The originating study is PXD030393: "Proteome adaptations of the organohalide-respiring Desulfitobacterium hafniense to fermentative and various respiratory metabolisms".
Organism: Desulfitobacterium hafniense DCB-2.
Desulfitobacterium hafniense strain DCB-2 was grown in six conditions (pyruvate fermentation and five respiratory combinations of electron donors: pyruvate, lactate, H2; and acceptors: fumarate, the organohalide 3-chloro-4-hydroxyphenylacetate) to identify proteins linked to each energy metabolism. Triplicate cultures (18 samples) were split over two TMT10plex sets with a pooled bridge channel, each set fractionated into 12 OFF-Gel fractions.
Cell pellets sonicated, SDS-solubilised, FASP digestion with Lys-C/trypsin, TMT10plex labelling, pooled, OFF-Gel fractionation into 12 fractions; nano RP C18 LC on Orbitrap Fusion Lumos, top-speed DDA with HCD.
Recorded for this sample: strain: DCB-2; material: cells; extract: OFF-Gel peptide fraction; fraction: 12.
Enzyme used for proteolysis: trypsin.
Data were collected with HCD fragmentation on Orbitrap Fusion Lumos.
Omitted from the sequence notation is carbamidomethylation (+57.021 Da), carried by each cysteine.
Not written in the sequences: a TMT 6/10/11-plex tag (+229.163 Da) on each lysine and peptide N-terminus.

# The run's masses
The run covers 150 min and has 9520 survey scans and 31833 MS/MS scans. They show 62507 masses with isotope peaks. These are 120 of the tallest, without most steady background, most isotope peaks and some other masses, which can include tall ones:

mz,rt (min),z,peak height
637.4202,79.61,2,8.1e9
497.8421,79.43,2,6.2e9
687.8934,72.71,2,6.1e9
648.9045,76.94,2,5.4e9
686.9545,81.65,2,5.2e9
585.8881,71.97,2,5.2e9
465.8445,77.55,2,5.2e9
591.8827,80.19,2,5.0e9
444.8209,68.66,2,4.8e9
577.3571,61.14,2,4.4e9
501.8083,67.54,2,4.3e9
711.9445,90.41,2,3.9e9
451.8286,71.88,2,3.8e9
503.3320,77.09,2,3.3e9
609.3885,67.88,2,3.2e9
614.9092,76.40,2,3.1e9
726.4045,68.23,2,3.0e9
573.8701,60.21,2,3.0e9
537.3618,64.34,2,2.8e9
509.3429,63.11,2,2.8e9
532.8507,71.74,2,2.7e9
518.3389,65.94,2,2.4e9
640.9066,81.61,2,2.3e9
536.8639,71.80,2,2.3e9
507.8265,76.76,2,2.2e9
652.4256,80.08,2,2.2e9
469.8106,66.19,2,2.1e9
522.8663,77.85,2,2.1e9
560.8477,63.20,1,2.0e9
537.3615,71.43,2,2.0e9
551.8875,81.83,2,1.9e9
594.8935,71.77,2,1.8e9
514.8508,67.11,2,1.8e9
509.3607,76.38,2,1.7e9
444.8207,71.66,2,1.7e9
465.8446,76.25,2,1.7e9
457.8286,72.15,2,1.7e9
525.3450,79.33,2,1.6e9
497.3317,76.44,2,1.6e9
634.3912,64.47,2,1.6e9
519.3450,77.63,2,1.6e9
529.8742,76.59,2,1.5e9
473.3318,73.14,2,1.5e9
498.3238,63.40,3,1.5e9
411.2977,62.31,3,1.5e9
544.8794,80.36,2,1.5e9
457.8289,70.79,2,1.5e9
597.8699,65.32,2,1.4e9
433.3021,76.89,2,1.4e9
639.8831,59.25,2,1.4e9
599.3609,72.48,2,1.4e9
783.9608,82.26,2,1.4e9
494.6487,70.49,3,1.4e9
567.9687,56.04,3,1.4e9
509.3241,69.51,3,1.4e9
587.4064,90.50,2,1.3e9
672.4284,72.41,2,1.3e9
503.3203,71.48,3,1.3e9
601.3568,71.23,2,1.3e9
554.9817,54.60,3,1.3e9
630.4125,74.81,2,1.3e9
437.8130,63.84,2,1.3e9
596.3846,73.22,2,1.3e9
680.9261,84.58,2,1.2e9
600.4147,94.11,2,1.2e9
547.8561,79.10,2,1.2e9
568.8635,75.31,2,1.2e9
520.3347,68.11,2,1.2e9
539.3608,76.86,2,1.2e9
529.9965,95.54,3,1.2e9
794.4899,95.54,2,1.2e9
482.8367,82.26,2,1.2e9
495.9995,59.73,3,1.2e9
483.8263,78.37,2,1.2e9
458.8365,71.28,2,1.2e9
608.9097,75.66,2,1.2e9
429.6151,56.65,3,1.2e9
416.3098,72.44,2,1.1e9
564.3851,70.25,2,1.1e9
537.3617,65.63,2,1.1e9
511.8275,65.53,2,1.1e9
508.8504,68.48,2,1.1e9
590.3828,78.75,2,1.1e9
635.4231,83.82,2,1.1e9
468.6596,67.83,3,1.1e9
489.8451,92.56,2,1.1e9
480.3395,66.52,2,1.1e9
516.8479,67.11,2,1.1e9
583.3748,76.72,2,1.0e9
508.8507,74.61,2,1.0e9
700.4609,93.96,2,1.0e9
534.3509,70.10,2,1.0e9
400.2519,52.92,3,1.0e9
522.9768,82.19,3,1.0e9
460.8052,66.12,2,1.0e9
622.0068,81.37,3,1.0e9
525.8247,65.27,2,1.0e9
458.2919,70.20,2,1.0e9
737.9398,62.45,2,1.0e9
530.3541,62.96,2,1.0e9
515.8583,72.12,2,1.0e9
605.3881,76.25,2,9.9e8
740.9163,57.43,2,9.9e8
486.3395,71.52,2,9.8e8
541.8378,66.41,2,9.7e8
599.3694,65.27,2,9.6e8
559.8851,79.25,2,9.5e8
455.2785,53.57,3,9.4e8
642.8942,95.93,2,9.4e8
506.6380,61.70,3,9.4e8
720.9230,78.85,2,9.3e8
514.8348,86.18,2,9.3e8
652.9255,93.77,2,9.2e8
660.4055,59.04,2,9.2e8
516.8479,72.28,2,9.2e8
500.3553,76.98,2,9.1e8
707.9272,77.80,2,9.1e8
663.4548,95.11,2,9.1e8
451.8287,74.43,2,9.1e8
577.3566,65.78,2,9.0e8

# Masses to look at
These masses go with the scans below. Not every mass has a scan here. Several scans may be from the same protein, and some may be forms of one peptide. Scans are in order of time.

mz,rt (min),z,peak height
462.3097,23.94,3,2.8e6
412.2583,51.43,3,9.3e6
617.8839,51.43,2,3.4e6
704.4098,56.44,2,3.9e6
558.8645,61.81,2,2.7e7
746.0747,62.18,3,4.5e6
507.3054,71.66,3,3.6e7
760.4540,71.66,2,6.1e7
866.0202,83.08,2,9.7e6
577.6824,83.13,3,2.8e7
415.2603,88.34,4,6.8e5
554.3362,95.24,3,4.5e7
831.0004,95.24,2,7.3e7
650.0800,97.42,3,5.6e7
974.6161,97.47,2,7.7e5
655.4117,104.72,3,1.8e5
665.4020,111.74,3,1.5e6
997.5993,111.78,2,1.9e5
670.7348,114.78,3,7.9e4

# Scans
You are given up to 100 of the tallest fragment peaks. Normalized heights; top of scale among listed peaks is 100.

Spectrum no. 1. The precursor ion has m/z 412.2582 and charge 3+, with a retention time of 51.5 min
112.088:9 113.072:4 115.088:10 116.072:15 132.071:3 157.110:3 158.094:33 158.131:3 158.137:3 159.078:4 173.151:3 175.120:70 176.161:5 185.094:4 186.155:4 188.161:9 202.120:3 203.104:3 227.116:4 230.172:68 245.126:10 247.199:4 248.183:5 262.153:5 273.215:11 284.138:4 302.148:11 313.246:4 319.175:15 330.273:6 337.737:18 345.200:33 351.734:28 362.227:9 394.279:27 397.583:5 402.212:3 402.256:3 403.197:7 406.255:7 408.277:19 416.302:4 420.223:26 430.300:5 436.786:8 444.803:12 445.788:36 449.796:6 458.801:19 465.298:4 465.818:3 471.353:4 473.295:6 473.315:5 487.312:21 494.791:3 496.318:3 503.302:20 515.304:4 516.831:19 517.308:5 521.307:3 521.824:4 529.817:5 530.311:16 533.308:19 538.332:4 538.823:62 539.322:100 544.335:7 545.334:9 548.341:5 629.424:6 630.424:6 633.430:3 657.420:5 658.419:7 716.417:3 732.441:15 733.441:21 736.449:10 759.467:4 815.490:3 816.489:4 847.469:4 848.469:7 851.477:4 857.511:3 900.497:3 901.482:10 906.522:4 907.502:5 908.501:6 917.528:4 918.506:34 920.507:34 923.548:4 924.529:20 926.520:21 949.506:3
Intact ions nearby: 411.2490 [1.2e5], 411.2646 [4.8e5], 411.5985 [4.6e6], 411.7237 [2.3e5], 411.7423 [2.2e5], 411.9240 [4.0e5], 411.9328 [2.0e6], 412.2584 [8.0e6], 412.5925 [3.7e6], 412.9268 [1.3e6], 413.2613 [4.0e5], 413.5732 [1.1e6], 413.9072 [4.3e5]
Identified fragments: 175.12 y1; 262.15 y2; 319.18 y3; 420.22 y4; 533.31 y5; 445.79 y6(2+); 345.20 b1; 351.73 b2(2+); 408.28 b3(2+); 458.80 b4(2+); 487.31 b5(2+); 157.11 y1-H2O; 158.09 y1-NH3; 245.13 y2-NH3; 302.15 y3-NH3; 402.21 y4-H2O; 403.20 y4-NH3; 436.79 y6-H2O(2+); 449.80 b4-H2O(2+); 521.82 b6-H2O(2+); 406.26 precursor-H2O(3+); 629.42 internal-KLTG; 112.09 Imm-R-NH3; 230.17 intact tag
Sequences that fit:
1. DKLTGSR	99%

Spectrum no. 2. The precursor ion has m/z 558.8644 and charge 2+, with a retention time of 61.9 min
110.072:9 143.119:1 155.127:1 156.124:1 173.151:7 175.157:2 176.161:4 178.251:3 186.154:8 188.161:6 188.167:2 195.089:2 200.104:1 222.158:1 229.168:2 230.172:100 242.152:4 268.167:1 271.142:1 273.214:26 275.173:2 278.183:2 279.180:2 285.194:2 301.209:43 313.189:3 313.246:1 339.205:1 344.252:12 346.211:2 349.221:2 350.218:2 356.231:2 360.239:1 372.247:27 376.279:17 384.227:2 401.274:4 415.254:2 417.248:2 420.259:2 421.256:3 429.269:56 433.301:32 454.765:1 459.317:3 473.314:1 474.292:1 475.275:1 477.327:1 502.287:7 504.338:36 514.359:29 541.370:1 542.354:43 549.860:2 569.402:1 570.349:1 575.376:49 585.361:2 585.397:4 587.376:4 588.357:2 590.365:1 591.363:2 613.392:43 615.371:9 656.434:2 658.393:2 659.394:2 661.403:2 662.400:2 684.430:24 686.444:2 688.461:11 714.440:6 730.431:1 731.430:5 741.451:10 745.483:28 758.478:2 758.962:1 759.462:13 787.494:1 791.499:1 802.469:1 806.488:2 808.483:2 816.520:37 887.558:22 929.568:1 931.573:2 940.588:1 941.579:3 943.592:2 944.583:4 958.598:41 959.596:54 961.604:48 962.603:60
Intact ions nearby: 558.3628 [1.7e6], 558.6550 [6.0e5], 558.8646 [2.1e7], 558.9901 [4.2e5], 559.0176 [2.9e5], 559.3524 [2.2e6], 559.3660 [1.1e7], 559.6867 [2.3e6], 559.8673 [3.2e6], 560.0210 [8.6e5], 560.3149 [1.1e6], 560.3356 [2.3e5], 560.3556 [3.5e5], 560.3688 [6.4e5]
Identified fragments: 376.28 y1; 433.30 y2; 504.34 y3; 575.38 y4; 688.46 y5; 745.48 y6; 816.52 y7; 301.21 b1; 372.25 b2; 429.27 b3; 542.35 b4; 613.39 b5; 684.43 b6; 741.45 b7; 273.21 a1; 344.25 a2; 401.27 a3; 514.36 a4; 585.40 a5; 656.43 a6; 549.86 precursor-H2O(2+); 200.10 internal-AAG; 242.15 internal-AGI; 313.19 internal-AGIA; 230.17 intact tag
Sequences that fit:
1. AAGIAAGK	99%

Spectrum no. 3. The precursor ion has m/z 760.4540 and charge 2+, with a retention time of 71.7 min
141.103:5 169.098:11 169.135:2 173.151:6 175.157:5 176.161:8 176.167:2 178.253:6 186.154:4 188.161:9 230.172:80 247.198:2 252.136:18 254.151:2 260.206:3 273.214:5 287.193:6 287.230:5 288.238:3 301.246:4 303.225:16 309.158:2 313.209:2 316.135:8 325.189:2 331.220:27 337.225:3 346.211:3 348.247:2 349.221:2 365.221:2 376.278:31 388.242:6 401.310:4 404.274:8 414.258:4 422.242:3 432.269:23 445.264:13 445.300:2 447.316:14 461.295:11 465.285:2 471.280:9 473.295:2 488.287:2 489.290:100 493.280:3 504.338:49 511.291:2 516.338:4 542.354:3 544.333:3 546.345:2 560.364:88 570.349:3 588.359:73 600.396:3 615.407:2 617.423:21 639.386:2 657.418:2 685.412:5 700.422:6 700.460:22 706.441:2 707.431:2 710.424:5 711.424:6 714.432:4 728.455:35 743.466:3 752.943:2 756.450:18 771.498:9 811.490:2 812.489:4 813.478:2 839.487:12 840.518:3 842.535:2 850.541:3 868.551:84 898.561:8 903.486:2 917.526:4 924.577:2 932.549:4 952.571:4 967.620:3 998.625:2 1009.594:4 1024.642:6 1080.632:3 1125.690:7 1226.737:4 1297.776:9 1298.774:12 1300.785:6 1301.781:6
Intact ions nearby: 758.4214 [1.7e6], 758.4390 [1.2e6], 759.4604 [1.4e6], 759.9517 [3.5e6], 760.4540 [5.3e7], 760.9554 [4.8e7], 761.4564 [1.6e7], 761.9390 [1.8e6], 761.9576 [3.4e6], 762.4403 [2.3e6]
Identified fragments: 376.28 y1; 447.32 y2; 504.34 y3; 617.42 y4; 932.55 y7; 331.22 b1; 432.27 b2; 489.29 b3; 588.36 b4; 685.41 b5; 756.45 b6; 903.49 b7; 600.40 y4-NH3; 700.46 y5-CH4SO; 771.50 y6-CH4SO; 868.55 y7-CH4SO; 967.62 y8-CH4SO; 1024.64 y9-CH4SO; 1125.69 y10-CH4SO; 414.26 b2-H2O; 471.28 b3-H2O; 570.35 b4-H2O; 839.49 b7-CH4SO; 952.57 b8-CH4SO; 1009.59 b9-CH4SO; 1080.63 b10-CH4SO; 303.23 a1; 404.27 a2; 461.30 a3; 560.36 a4; 657.42 a5; 728.46 a6; 254.15 internal-GVP; 316.14 internal-PAM(+15.99); 325.19 internal-GVPA; 230.17 intact tag
Sequences that fit:
1. TTGVPAM(+15.99)IGAK	99%

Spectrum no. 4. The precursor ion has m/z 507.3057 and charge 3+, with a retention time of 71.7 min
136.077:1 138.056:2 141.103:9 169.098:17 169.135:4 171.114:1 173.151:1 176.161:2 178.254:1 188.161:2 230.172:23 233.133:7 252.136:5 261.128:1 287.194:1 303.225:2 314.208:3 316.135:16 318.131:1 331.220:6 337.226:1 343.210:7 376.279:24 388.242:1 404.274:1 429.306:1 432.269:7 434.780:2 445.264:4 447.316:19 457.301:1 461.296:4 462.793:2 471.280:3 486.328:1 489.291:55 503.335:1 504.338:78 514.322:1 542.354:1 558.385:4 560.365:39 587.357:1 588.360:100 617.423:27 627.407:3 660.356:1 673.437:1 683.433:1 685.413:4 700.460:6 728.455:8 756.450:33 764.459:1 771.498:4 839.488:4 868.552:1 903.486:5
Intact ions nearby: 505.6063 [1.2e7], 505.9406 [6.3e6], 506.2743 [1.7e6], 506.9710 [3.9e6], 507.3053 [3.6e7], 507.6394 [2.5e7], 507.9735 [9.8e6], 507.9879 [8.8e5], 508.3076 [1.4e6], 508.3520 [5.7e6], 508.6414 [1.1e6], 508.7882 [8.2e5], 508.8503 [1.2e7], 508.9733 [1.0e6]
Same neutral mass as scan 3, at another charge and at about the same time. The peaks in common include that scan's b4, b5, b6, b7, y1, y2, y3 and y4.
Identified fragments: 376.28 y1; 447.32 y2; 504.34 y3; 617.42 y4; 764.46 y5; 331.22 b1; 432.27 b2; 489.29 b3; 588.36 b4; 685.41 b5; 756.45 b6; 903.49 b7; 429.31 y2-H2O; 486.33 y3-H2O; 700.46 y5-CH4SO; 771.50 y6-CH4SO; 868.55 y7-CH4SO; 471.28 b3-H2O; 839.49 b7-CH4SO; 303.23 a1; 404.27 a2; 461.30 a3; 560.37 a4; 728.46 a6; 141.10 internal-PA-CO; 169.10 internal-PA; 171.11 internal-IG; 233.13 internal-M(+15.99)I-CO; 261.13 internal-M(+15.99)I; 316.14 internal-PAM(+15.99); 230.17 intact tag
Sequences that fit:
1. TTGVPAM(+15.99)IGAK	99%

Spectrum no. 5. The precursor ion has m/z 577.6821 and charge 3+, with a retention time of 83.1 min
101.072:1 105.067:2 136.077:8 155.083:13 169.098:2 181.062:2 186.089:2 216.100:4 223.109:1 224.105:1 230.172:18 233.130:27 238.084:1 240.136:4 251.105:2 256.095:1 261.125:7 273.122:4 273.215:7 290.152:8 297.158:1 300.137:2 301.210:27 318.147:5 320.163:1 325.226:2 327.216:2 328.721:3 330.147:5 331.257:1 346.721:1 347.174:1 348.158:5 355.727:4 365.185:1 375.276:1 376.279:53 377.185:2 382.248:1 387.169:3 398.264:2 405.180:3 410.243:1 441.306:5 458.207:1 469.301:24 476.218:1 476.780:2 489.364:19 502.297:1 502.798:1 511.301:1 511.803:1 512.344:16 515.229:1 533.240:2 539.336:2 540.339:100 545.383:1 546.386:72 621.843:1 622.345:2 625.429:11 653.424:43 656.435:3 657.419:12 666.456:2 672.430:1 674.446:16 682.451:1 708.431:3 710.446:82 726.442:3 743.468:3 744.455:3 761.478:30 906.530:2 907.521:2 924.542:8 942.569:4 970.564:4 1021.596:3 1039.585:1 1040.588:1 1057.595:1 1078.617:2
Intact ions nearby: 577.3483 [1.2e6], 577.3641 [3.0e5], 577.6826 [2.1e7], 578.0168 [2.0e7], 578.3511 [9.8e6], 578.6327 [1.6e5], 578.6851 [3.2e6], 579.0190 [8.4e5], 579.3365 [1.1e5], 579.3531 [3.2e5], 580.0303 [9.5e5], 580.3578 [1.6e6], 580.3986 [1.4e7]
Identified fragments: 376.28 y1; 489.36 y2; 546.39 y3; 674.45 y4; 761.48 y5; 924.54 y6; 1021.60 y7; 511.30 y7(2+); 1078.62 y8; 301.21 b1; 398.26 b2; 469.30 b3; 540.34 b4; 653.42 b5; 710.45 b6; 970.56 b8; 1057.60 b9; 656.44 y4-H2O; 657.42 y4-NH3; 743.47 y5-H2O; 744.46 y5-NH3; 906.53 y6-H2O; 907.52 y6-NH3; 502.30 y7-H2O(2+); 1039.59 b9-H2O; 273.22 a1; 441.31 a3; 512.34 a4; 625.43 a5; 682.45 a6; 942.57 a8; 155.08 internal-GP; 169.10 internal-PA; 186.09 internal-QG; 216.10 internal-SQ; 223.11 internal-YS-CO; 233.13 internal-PY-CO; 240.14 internal-PAA; 251.11 internal-YS; 261.13 internal-PY; 273.12 internal-SQG; 318.15 internal-GPY; 330.15 internal-PYS-H2O; 348.16 internal-PYS; 405.18 internal-GPYS; 410.24 internal-PAAIG; 476.22 internal-PYSQ; 533.24 internal-PYSQG; 101.07 Imm-Q; 136.08 Imm-Y; 230.17 intact tag; 502.80 y7-H2O(2+) iso1; 511.80 y7(2+) iso1; 1040.59 b9-H2O iso1
Sequences that fit:
1. APAAIGPYSQGIK	99%

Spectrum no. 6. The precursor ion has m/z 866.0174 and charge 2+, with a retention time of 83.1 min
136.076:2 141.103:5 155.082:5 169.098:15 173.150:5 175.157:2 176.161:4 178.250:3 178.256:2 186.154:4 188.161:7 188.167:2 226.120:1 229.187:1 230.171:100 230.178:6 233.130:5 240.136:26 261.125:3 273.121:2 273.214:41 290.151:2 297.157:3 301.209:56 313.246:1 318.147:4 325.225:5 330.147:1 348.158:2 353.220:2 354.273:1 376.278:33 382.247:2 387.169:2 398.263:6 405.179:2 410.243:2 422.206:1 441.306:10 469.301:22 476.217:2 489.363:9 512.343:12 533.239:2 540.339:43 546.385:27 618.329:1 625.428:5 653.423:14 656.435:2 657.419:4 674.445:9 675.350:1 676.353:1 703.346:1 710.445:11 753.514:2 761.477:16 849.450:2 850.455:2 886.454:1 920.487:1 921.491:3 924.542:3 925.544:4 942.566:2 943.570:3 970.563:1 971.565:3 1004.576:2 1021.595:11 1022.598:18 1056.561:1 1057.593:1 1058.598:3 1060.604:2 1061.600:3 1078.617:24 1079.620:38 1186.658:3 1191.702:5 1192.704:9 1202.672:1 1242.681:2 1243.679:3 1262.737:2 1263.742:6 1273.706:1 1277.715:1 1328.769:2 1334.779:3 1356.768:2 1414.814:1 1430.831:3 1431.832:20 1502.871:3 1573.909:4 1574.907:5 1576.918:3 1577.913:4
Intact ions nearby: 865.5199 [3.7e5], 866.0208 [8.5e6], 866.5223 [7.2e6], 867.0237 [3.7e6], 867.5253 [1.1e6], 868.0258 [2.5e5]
The same neutral mass as scan 5, at another charge and at about the same time. The peaks in common include that scan's y1, y2, y3, y4, y5, y6, y7 and y8.
Identified fragments: 376.28 y1; 489.36 y2; 546.39 y3; 674.45 y4; 761.48 y5; 924.54 y6; 1021.60 y7; 1078.62 y8; 1191.70 y9; 1262.74 y10; 1430.83 y12; 301.21 b1; 398.26 b2; 469.30 b3; 540.34 b4; 653.42 b5; 710.45 b6; 970.56 b8; 1057.59 b9; 1242.68 b11; 656.44 y4-H2O; 657.42 y4-NH3; 1004.58 y7-NH3; 1060.60 y8-H2O; 1061.60 y8-NH3; 273.21 a1; 441.31 a3; 512.34 a4; 625.43 a5; 942.57 a8; 141.10 internal-PA-CO; 155.08 internal-GP; 169.10 internal-PA; 233.13 internal-PY-CO; 240.14 internal-PAA; 261.13 internal-PY; 273.12 internal-SQG; 318.15 internal-GPY; 330.15 internal-PYS-H2O; 348.16 internal-PYS; 353.22 internal-PAAI; 405.18 internal-GPYS; 410.24 internal-PAAIG; 476.22 internal-PYSQ; 533.24 internal-PYSQG; 136.08 Imm-Y; 230.17 intact tag
Sequences that fit:
1. APAAIGPYSQGIK	99%

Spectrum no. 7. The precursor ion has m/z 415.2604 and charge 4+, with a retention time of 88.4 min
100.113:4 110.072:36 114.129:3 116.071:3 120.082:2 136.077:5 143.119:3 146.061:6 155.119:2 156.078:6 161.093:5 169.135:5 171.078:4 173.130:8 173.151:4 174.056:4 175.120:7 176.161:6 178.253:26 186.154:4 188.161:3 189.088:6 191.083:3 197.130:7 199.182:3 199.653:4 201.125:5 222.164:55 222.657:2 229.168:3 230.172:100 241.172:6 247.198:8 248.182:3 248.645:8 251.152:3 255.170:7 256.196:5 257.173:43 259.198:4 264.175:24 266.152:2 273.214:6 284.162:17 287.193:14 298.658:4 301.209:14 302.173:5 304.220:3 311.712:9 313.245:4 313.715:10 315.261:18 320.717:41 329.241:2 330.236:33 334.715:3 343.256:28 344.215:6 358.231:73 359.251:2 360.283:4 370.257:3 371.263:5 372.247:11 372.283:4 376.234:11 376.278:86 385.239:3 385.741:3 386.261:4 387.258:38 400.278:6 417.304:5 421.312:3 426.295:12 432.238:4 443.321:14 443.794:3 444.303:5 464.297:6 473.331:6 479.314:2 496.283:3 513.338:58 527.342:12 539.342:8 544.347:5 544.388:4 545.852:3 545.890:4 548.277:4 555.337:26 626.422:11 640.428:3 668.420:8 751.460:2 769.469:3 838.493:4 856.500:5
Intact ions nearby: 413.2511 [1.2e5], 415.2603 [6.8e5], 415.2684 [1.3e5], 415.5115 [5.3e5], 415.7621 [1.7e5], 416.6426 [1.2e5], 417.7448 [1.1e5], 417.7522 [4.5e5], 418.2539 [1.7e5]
Identified fragments: none made
Sequences that fit: unknown

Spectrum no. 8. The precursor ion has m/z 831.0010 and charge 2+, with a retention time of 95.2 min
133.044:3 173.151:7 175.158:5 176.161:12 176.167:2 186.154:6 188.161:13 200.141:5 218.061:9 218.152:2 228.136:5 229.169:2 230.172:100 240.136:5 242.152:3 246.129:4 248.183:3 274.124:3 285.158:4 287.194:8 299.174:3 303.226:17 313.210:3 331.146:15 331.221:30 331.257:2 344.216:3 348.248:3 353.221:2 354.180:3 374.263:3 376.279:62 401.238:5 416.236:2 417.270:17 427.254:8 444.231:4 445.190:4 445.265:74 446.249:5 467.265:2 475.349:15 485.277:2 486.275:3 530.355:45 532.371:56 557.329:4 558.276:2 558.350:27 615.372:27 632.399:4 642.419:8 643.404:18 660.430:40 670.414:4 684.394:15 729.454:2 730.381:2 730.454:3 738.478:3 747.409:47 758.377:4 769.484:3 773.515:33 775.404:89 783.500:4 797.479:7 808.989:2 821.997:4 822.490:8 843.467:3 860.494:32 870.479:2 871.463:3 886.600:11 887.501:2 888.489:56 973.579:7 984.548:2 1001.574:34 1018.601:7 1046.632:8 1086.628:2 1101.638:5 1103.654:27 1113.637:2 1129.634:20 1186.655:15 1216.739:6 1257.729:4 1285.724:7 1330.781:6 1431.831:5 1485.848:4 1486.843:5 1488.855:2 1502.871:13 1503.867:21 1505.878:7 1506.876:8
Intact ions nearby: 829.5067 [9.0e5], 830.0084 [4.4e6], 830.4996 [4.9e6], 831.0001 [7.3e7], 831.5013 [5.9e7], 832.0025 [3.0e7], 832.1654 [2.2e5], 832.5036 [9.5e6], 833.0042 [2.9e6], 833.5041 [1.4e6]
Identified fragments: 376.28 y1; 475.35 y2; 532.37 y3; 660.43 y4; 773.52 y5; 886.60 y6; 1046.63 y7; 1103.65 y8; 1216.74 y9; 1330.78 y10; 331.22 b1; 445.27 b2; 558.35 b3; 615.37 b4; 775.40 b5; 888.49 b6; 1001.57 b7; 1129.63 b8; 1186.66 b9; 1285.72 b10; 642.42 y4-H2O; 643.40 y4-NH3; 1086.63 y8-NH3; 427.25 b2-H2O; 758.38 b5-NH3; 870.48 b6-H2O; 871.46 b6-NH3; 984.55 b7-NH3; 303.23 a1; 417.27 a2; 530.36 a3; 747.41 a5; 860.49 a6; 973.58 a7; 1101.64 a8; 1257.73 a10; 822.00 precursor-H2O(2+); 822.49 precursor-NH3(2+); 200.14 internal-NI-CO; 218.06 internal-GC; 228.14 internal-NI; 242.15 internal-IQ; 246.13 internal-CI-CO; 274.12 internal-CI; 285.16 internal-NIG; 299.17 internal-IQG; 331.15 internal-IGC; 444.23 internal-IGCI; 445.19 internal-NIGC; 133.04 Imm-C(cam); 230.17 intact tag
Sequences that fit:
1. TNIGCIIQGVK	99%

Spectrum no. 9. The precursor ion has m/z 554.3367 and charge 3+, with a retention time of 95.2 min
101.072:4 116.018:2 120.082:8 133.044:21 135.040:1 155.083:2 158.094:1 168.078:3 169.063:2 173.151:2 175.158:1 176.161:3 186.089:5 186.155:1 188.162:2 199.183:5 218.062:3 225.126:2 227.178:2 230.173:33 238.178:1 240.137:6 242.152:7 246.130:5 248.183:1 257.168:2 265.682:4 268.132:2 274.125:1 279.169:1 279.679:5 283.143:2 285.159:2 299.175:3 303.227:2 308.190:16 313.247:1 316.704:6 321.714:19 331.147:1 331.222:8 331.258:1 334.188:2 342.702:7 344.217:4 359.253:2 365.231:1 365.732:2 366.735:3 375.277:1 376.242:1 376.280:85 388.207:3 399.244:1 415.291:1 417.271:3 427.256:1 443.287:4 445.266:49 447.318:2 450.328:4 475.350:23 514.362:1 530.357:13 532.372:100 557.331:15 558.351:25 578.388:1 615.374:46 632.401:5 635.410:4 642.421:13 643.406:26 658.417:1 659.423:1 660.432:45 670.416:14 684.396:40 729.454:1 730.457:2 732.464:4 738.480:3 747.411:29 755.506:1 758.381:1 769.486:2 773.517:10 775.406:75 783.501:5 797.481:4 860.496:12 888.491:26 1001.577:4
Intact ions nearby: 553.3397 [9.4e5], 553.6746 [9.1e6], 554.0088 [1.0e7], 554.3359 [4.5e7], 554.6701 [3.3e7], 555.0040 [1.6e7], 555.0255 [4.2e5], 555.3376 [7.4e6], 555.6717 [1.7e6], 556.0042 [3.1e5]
The same neutral mass as scan 8, at another charge and at about the same time. Recurring here: scan 8's b5, b6, b7, y1, y2, y3, y4 and y5.
Identified fragments: 376.28 y1; 475.35 y2; 238.18 y2(2+); 532.37 y3; 660.43 y4; 773.52 y5; 331.22 b1; 445.27 b2; 558.35 b3; 615.37 b4; 775.41 b5; 888.49 b6; 1001.58 b7; 359.25 y1-NH3; 514.36 y3-H2O; 642.42 y4-H2O; 643.41 y4-NH3; 427.26 b2-H2O; 758.38 b5-NH3; 303.23 a1; 417.27 a2; 530.36 a3; 747.41 a5; 860.50 a6; 158.09 internal-QG-CO; 186.09 internal-QG; 199.18 internal-II-CO; 218.06 internal-GC; 227.18 internal-II; 242.15 internal-IQ; 246.13 internal-CI-CO; 274.13 internal-CI; 285.16 internal-NIG; 299.18 internal-IQG; 331.15 internal-IGC; 101.07 Imm-Q; 133.04 Imm-C(cam); 230.17 intact tag
Sequences that fit:
1. TNIGCIIQGVK	99%

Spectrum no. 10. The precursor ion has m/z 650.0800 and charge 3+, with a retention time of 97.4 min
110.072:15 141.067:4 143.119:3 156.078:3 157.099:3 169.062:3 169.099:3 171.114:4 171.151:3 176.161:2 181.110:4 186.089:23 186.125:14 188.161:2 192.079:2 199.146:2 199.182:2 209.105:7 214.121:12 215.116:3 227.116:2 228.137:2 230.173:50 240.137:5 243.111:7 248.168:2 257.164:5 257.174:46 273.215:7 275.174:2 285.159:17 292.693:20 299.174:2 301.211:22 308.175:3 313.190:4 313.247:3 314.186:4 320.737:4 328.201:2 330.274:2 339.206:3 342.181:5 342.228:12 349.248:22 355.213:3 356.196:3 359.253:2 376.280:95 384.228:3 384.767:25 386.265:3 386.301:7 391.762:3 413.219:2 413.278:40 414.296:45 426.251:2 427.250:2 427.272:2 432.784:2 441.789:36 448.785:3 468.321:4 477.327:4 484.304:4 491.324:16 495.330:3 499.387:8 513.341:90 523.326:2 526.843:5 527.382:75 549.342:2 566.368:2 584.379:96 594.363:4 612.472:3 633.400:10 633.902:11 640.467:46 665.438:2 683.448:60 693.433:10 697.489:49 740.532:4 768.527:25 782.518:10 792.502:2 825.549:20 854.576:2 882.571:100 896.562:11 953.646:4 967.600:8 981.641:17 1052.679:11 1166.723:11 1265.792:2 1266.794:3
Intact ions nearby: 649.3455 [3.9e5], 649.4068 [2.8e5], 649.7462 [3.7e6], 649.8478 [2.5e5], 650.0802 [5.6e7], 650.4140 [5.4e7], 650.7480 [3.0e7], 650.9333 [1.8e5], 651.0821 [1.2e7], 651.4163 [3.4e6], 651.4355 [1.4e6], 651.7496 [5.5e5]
Identified fragments: 376.28 y1; 513.34 y2; 257.17 y2(2+); 584.38 y3; 292.69 y3(2+); 683.45 y4; 342.23 y4(2+); 782.52 y5; 391.76 y5(2+); 896.56 y6; 448.79 y6(2+); 967.60 y7; 484.30 y7(2+); 301.21 b1; 414.30 b2; 527.38 b3; 640.47 b4; 697.49 b5; 768.53 b6; 825.55 b7; 882.57 b8; 981.64 b9; 1052.68 b10; 1166.72 b11; 1265.79 b12; 359.25 y1-NH3; 495.33 y2-H2O; 566.37 y3-H2O; 665.44 y4-H2O; 273.22 a1; 386.30 a2; 499.39 a3; 612.47 a4; 740.53 a6; 854.58 a8; 953.65 a9; 143.12 internal-IG-CO; 157.10 internal-GV; 171.11 internal-IG; 171.15 internal-VV-CO; 181.11 internal-AH-CO; 186.09 internal-AN; 186.13 internal-NV-CO; 199.15 internal-VV; 209.11 internal-AH; 214.12 internal-NV; 228.14 internal-GVA; 243.11 internal-GAGG; 285.16 internal-VAN; 299.17 internal-IGAG; 308.18 internal-VAH; 313.19 internal-NVV; 342.18 internal-GVAN; 384.23 internal-VANV; 110.07 Imm-H; 230.17 intact tag; 1266.79 b12 iso1
Sequences that fit:
1. ALIIGAGGVANVVAHK	99%

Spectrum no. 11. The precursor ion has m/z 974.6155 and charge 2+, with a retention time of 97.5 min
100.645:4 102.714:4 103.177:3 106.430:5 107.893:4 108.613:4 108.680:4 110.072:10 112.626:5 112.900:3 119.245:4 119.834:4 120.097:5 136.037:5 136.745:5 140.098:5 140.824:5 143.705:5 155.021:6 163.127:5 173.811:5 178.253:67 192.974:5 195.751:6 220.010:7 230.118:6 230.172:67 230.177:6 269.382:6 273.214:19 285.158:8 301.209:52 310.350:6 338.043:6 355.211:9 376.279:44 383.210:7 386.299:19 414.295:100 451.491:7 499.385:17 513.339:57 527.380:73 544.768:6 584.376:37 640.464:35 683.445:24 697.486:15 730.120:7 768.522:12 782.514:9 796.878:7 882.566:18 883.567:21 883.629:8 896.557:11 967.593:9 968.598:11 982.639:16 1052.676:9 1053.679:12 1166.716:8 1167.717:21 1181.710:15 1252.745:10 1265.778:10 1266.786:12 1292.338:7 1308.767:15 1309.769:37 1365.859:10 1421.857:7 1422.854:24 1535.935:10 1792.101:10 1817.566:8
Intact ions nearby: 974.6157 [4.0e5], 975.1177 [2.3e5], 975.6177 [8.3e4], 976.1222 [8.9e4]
Same neutral mass as scan 10, at another charge and at about the same time. The peaks in common include that scan's b12, y1, y2, y3, y4, y5, y6 and y7.
Identified fragments: 376.28 y1; 513.34 y2; 584.38 y3; 683.45 y4; 782.51 y5; 896.56 y6; 967.59 y7; 1308.77 y12; 1421.86 y13; 301.21 b1; 414.30 b2; 527.38 b3; 640.46 b4; 697.49 b5; 768.52 b6; 882.57 b8; 1052.68 b10; 1166.72 b11; 1265.78 b12; 273.21 a1; 386.30 a2; 499.39 a3; 285.16 internal-VAN; 110.07 Imm-H; 230.17 intact tag; 968.60 y7 iso1; 1053.68 b10 iso1; 1266.79 b12 iso1
Sequences that fit:
1. ALIIGAGGVANVVAHK	99%

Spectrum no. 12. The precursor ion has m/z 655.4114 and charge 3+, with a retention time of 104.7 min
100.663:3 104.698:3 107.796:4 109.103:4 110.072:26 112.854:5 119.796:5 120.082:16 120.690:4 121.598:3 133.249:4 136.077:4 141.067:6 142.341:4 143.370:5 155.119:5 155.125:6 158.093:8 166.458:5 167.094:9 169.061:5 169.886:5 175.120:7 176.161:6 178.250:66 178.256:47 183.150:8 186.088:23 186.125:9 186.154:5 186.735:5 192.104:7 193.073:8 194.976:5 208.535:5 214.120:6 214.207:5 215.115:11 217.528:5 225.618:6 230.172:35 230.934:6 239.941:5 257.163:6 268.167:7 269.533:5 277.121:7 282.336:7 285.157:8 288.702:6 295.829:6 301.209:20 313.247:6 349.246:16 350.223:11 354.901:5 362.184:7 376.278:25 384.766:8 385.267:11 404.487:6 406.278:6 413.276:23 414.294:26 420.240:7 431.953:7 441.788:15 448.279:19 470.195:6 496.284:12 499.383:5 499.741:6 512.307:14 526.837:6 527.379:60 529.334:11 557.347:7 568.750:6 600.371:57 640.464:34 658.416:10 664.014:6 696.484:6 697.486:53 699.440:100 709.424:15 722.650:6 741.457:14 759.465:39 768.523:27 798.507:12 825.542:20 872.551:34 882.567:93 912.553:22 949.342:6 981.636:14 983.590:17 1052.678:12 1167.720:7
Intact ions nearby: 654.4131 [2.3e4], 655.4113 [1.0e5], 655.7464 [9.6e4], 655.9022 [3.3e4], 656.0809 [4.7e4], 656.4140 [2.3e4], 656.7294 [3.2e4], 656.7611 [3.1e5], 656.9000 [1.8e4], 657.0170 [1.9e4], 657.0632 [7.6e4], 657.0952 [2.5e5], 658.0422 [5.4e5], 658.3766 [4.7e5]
Relative to scan 10, this peptide measures about 15.99 Da heavier. The peaks in common include scan 10's b4, b5, b6, b7, b8, b9, b10 and y1. Moved by the same mass, divided by the ion's charge: scan 10's y2 to 529.33, y3 to 600.37, y4 to 699.44, y4(2+) to 350.22, y5 to 798.51.
Identified fragments: 376.28 y1; 529.33 y2; 600.37 y3; 699.44 y4; 350.22 y4(2+); 798.51 y5; 912.55 y6; 983.59 y7; 301.21 b1; 414.29 b2; 527.38 b3; 640.46 b4; 697.49 b5; 768.52 b6; 825.54 b7; 882.57 b8; 981.64 b9; 1052.68 b10; 512.31 y2-NH3; 499.38 a3; 158.09 internal-AN-CO; 186.09 internal-AN; 186.13 internal-NV-CO; 214.12 internal-NV; 285.16 internal-VAN; 110.07 Imm-H; 230.17 intact tag
Sequences that fit:
1. ALIIGAGGVANVVAH(+15.99)K	90%

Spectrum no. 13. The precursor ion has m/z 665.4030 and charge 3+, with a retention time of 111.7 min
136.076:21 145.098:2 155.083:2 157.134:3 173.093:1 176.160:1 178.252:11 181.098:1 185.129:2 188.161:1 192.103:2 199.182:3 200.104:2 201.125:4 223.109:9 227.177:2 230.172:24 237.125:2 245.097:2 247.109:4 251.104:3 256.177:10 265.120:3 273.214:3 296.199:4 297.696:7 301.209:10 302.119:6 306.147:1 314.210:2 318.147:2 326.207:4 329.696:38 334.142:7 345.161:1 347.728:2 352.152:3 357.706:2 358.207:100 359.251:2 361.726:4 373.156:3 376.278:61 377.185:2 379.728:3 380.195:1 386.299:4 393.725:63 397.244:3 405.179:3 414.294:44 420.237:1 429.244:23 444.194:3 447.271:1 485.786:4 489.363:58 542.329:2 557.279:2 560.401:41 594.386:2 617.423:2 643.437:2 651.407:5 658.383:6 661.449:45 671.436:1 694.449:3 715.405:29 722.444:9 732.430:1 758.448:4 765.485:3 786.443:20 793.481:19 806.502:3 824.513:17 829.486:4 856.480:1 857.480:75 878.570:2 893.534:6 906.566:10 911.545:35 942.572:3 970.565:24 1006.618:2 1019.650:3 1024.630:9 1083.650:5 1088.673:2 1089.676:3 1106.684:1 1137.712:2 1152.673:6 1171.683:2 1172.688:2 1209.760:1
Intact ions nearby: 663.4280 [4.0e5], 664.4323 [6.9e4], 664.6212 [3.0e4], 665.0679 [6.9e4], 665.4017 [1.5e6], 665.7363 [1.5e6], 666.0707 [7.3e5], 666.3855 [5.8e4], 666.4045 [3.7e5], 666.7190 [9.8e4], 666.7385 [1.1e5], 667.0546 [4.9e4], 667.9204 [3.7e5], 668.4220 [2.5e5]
Identified fragments: 376.28 y1; 489.36 y2; 560.40 y3; 661.45 y4; 824.51 y5; 911.55 y6; 1024.63 y7; 1137.71 y8; 301.21 b1; 414.29 b2; 658.38 b4; 715.41 b5; 786.44 b6; 857.48 b7; 970.57 b8; 1083.65 b9; 359.25 y1-NH3; 643.44 y4-H2O; 806.50 y5-H2O; 893.53 y6-H2O; 447.27 y6-H2O(2+); 1006.62 y7-H2O; 594.39 b4-CH4SO; 651.41 b5-CH4SO; 722.44 b6-CH4SO; 793.48 b7-CH4SO; 906.57 b8-CH4SO; 1019.65 b9-CH4SO; 1106.68 b10-CH4SO; 1152.67 b10-H2O; 273.21 a1; 386.30 a2; 758.45 a6; 829.49 a7; 942.57 a8; 145.10 internal-TA-CO; 155.08 internal-TA-H2O; 157.13 internal-AL-CO; 173.09 internal-TA; 185.13 internal-AL; 199.18 internal-LL-CO; 200.10 internal-GAA; 201.13 internal-LS; 223.11 internal-SY-CO; 227.18 internal-LL; 237.13 internal-YT-CO; 245.10 internal-PM(+15.99); 247.11 internal-YT-H2O; 251.10 internal-SY; 265.12 internal-YT; 296.20 internal-LLS-H2O; 302.12 internal-PM(+15.99)G; 314.21 internal-LLS; 334.14 internal-SYT-H2O; 352.15 internal-SYT; 373.16 internal-PM(+15.99)GA; 444.19 internal-PM(+15.99)GAA; 557.28 internal-PM(+15.99)GAAL; 136.08 Imm-Y; 230.17 intact tag
Sequences that fit:
1. ALPM(+15.99)GAALLSYTALK	99%

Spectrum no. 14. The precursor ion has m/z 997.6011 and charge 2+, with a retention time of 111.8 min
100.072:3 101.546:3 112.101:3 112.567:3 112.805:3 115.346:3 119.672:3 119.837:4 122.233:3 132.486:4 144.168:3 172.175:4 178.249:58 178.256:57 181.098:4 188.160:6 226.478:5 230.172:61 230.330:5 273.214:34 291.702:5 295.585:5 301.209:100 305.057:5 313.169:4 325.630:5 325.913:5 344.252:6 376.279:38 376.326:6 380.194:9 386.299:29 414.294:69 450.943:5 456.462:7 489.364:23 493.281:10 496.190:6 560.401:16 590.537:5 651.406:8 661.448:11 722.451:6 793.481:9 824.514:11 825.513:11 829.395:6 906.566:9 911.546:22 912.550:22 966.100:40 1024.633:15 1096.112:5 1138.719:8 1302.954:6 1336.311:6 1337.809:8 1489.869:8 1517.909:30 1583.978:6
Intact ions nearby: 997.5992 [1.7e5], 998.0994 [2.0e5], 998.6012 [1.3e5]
Same neutral mass as scan 13, at another charge and at about the same time. Shared peaks include scan 13's b2, y1, y2, y3, y4, y5, y6 and y7.
Identified fragments: 376.28 y1; 489.36 y2; 560.40 y3; 661.45 y4; 824.51 y5; 911.55 y6; 1024.63 y7; 301.21 b1; 414.29 b2; 651.41 b5-CH4SO; 793.48 b7-CH4SO; 906.57 b8-CH4SO; 273.21 a1; 386.30 a2; 230.17 intact tag; 825.51 y5 iso1; 912.55 y6 iso1
Sequences that fit:
1. ALPM(+15.99)GAALLSYTALK	99%

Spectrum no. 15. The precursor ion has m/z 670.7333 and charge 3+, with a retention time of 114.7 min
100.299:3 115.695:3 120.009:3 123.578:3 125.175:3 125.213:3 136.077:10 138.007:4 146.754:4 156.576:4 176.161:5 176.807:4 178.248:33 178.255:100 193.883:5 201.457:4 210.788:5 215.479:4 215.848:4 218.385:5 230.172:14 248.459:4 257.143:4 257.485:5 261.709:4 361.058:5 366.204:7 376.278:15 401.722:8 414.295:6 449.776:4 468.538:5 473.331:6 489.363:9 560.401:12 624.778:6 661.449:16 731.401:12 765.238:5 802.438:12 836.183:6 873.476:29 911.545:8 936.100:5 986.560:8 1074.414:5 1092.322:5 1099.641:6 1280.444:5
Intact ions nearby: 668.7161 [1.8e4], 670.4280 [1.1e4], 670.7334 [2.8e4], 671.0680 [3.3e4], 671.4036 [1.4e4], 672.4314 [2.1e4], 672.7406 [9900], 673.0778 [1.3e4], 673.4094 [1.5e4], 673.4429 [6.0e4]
Relative to scan 14, this peptide measures about 15.99 Da heavier. Recurring here: scan 14's b2, y1, y2, y3, y4 and y6.
Identified fragments: 376.28 y1; 489.36 y2; 560.40 y3; 661.45 y4; 911.55 y6; 414.30 b2; 731.40 b5; 802.44 b6; 873.48 b7; 986.56 b8; 1099.64 b9; 136.08 Imm-Y; 230.17 intact tag
Sequences that fit:
1. ALP(+15.99)M(+15.99)GAALLSYTALK	75%

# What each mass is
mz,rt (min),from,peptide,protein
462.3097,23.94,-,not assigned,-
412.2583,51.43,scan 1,DKLTGSR,Saccharopine dehydrogenase (B8FP80)
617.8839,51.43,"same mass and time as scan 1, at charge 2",DKLTGSR,Saccharopine dehydrogenase (B8FP80)
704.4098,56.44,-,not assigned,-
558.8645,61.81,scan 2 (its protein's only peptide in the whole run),AAGIAAGK,Transposase (B8FR56) (rests on one peptide)
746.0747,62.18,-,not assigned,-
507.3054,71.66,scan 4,TTGVPAM(+15.99)IGAK,Saccharopine dehydrogenase (B8FP80)
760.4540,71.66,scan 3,TTGVPAM(+15.99)IGAK,Saccharopine dehydrogenase (B8FP80)
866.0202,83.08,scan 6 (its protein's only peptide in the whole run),APAAIGPYSQGIK,Endoribonuclease L-PSP (B8G261) (rests on one peptide)
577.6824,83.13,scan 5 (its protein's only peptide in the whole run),APAAIGPYSQGIK,Endoribonuclease L-PSP (B8G261) (rests on one peptide)
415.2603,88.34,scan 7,not assigned,-
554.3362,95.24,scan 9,TNIGCIIQGVK,Saccharopine dehydrogenase (B8FP80)
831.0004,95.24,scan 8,TNIGCIIQGVK,Saccharopine dehydrogenase (B8FP80)
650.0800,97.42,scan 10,ALIIGAGGVANVVAHK,Saccharopine dehydrogenase (B8FP80)
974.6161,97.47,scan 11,ALIIGAGGVANVVAHK,Saccharopine dehydrogenase (B8FP80)
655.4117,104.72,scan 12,ALIIGAGGVANVVAH(+15.99)K,Saccharopine dehydrogenase (B8FP80)
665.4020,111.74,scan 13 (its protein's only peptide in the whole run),ALPM(+15.99)GAALLSYTALK,Amidohydrolase (B8FUG1) (rests on one peptide)
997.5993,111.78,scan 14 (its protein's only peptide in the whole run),ALPM(+15.99)GAALLSYTALK,Amidohydrolase (B8FUG1) (rests on one peptide)
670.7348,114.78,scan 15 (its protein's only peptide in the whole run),ALP(+15.99)M(+15.99)GAALLSYTALK (uncertain),"Amidohydrolase (B8FUG1), if the peptide is right (rests on one peptide)"

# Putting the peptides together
- Scans 1, 3, 4, 8, 9, 10, 11 and 12: 4 peptides of Saccharopine dehydrogenase (Dhaf_1555, B8FP80). These scans cover residues 4-19, 45-51, 305-315 and 345-355 of its 401 residues.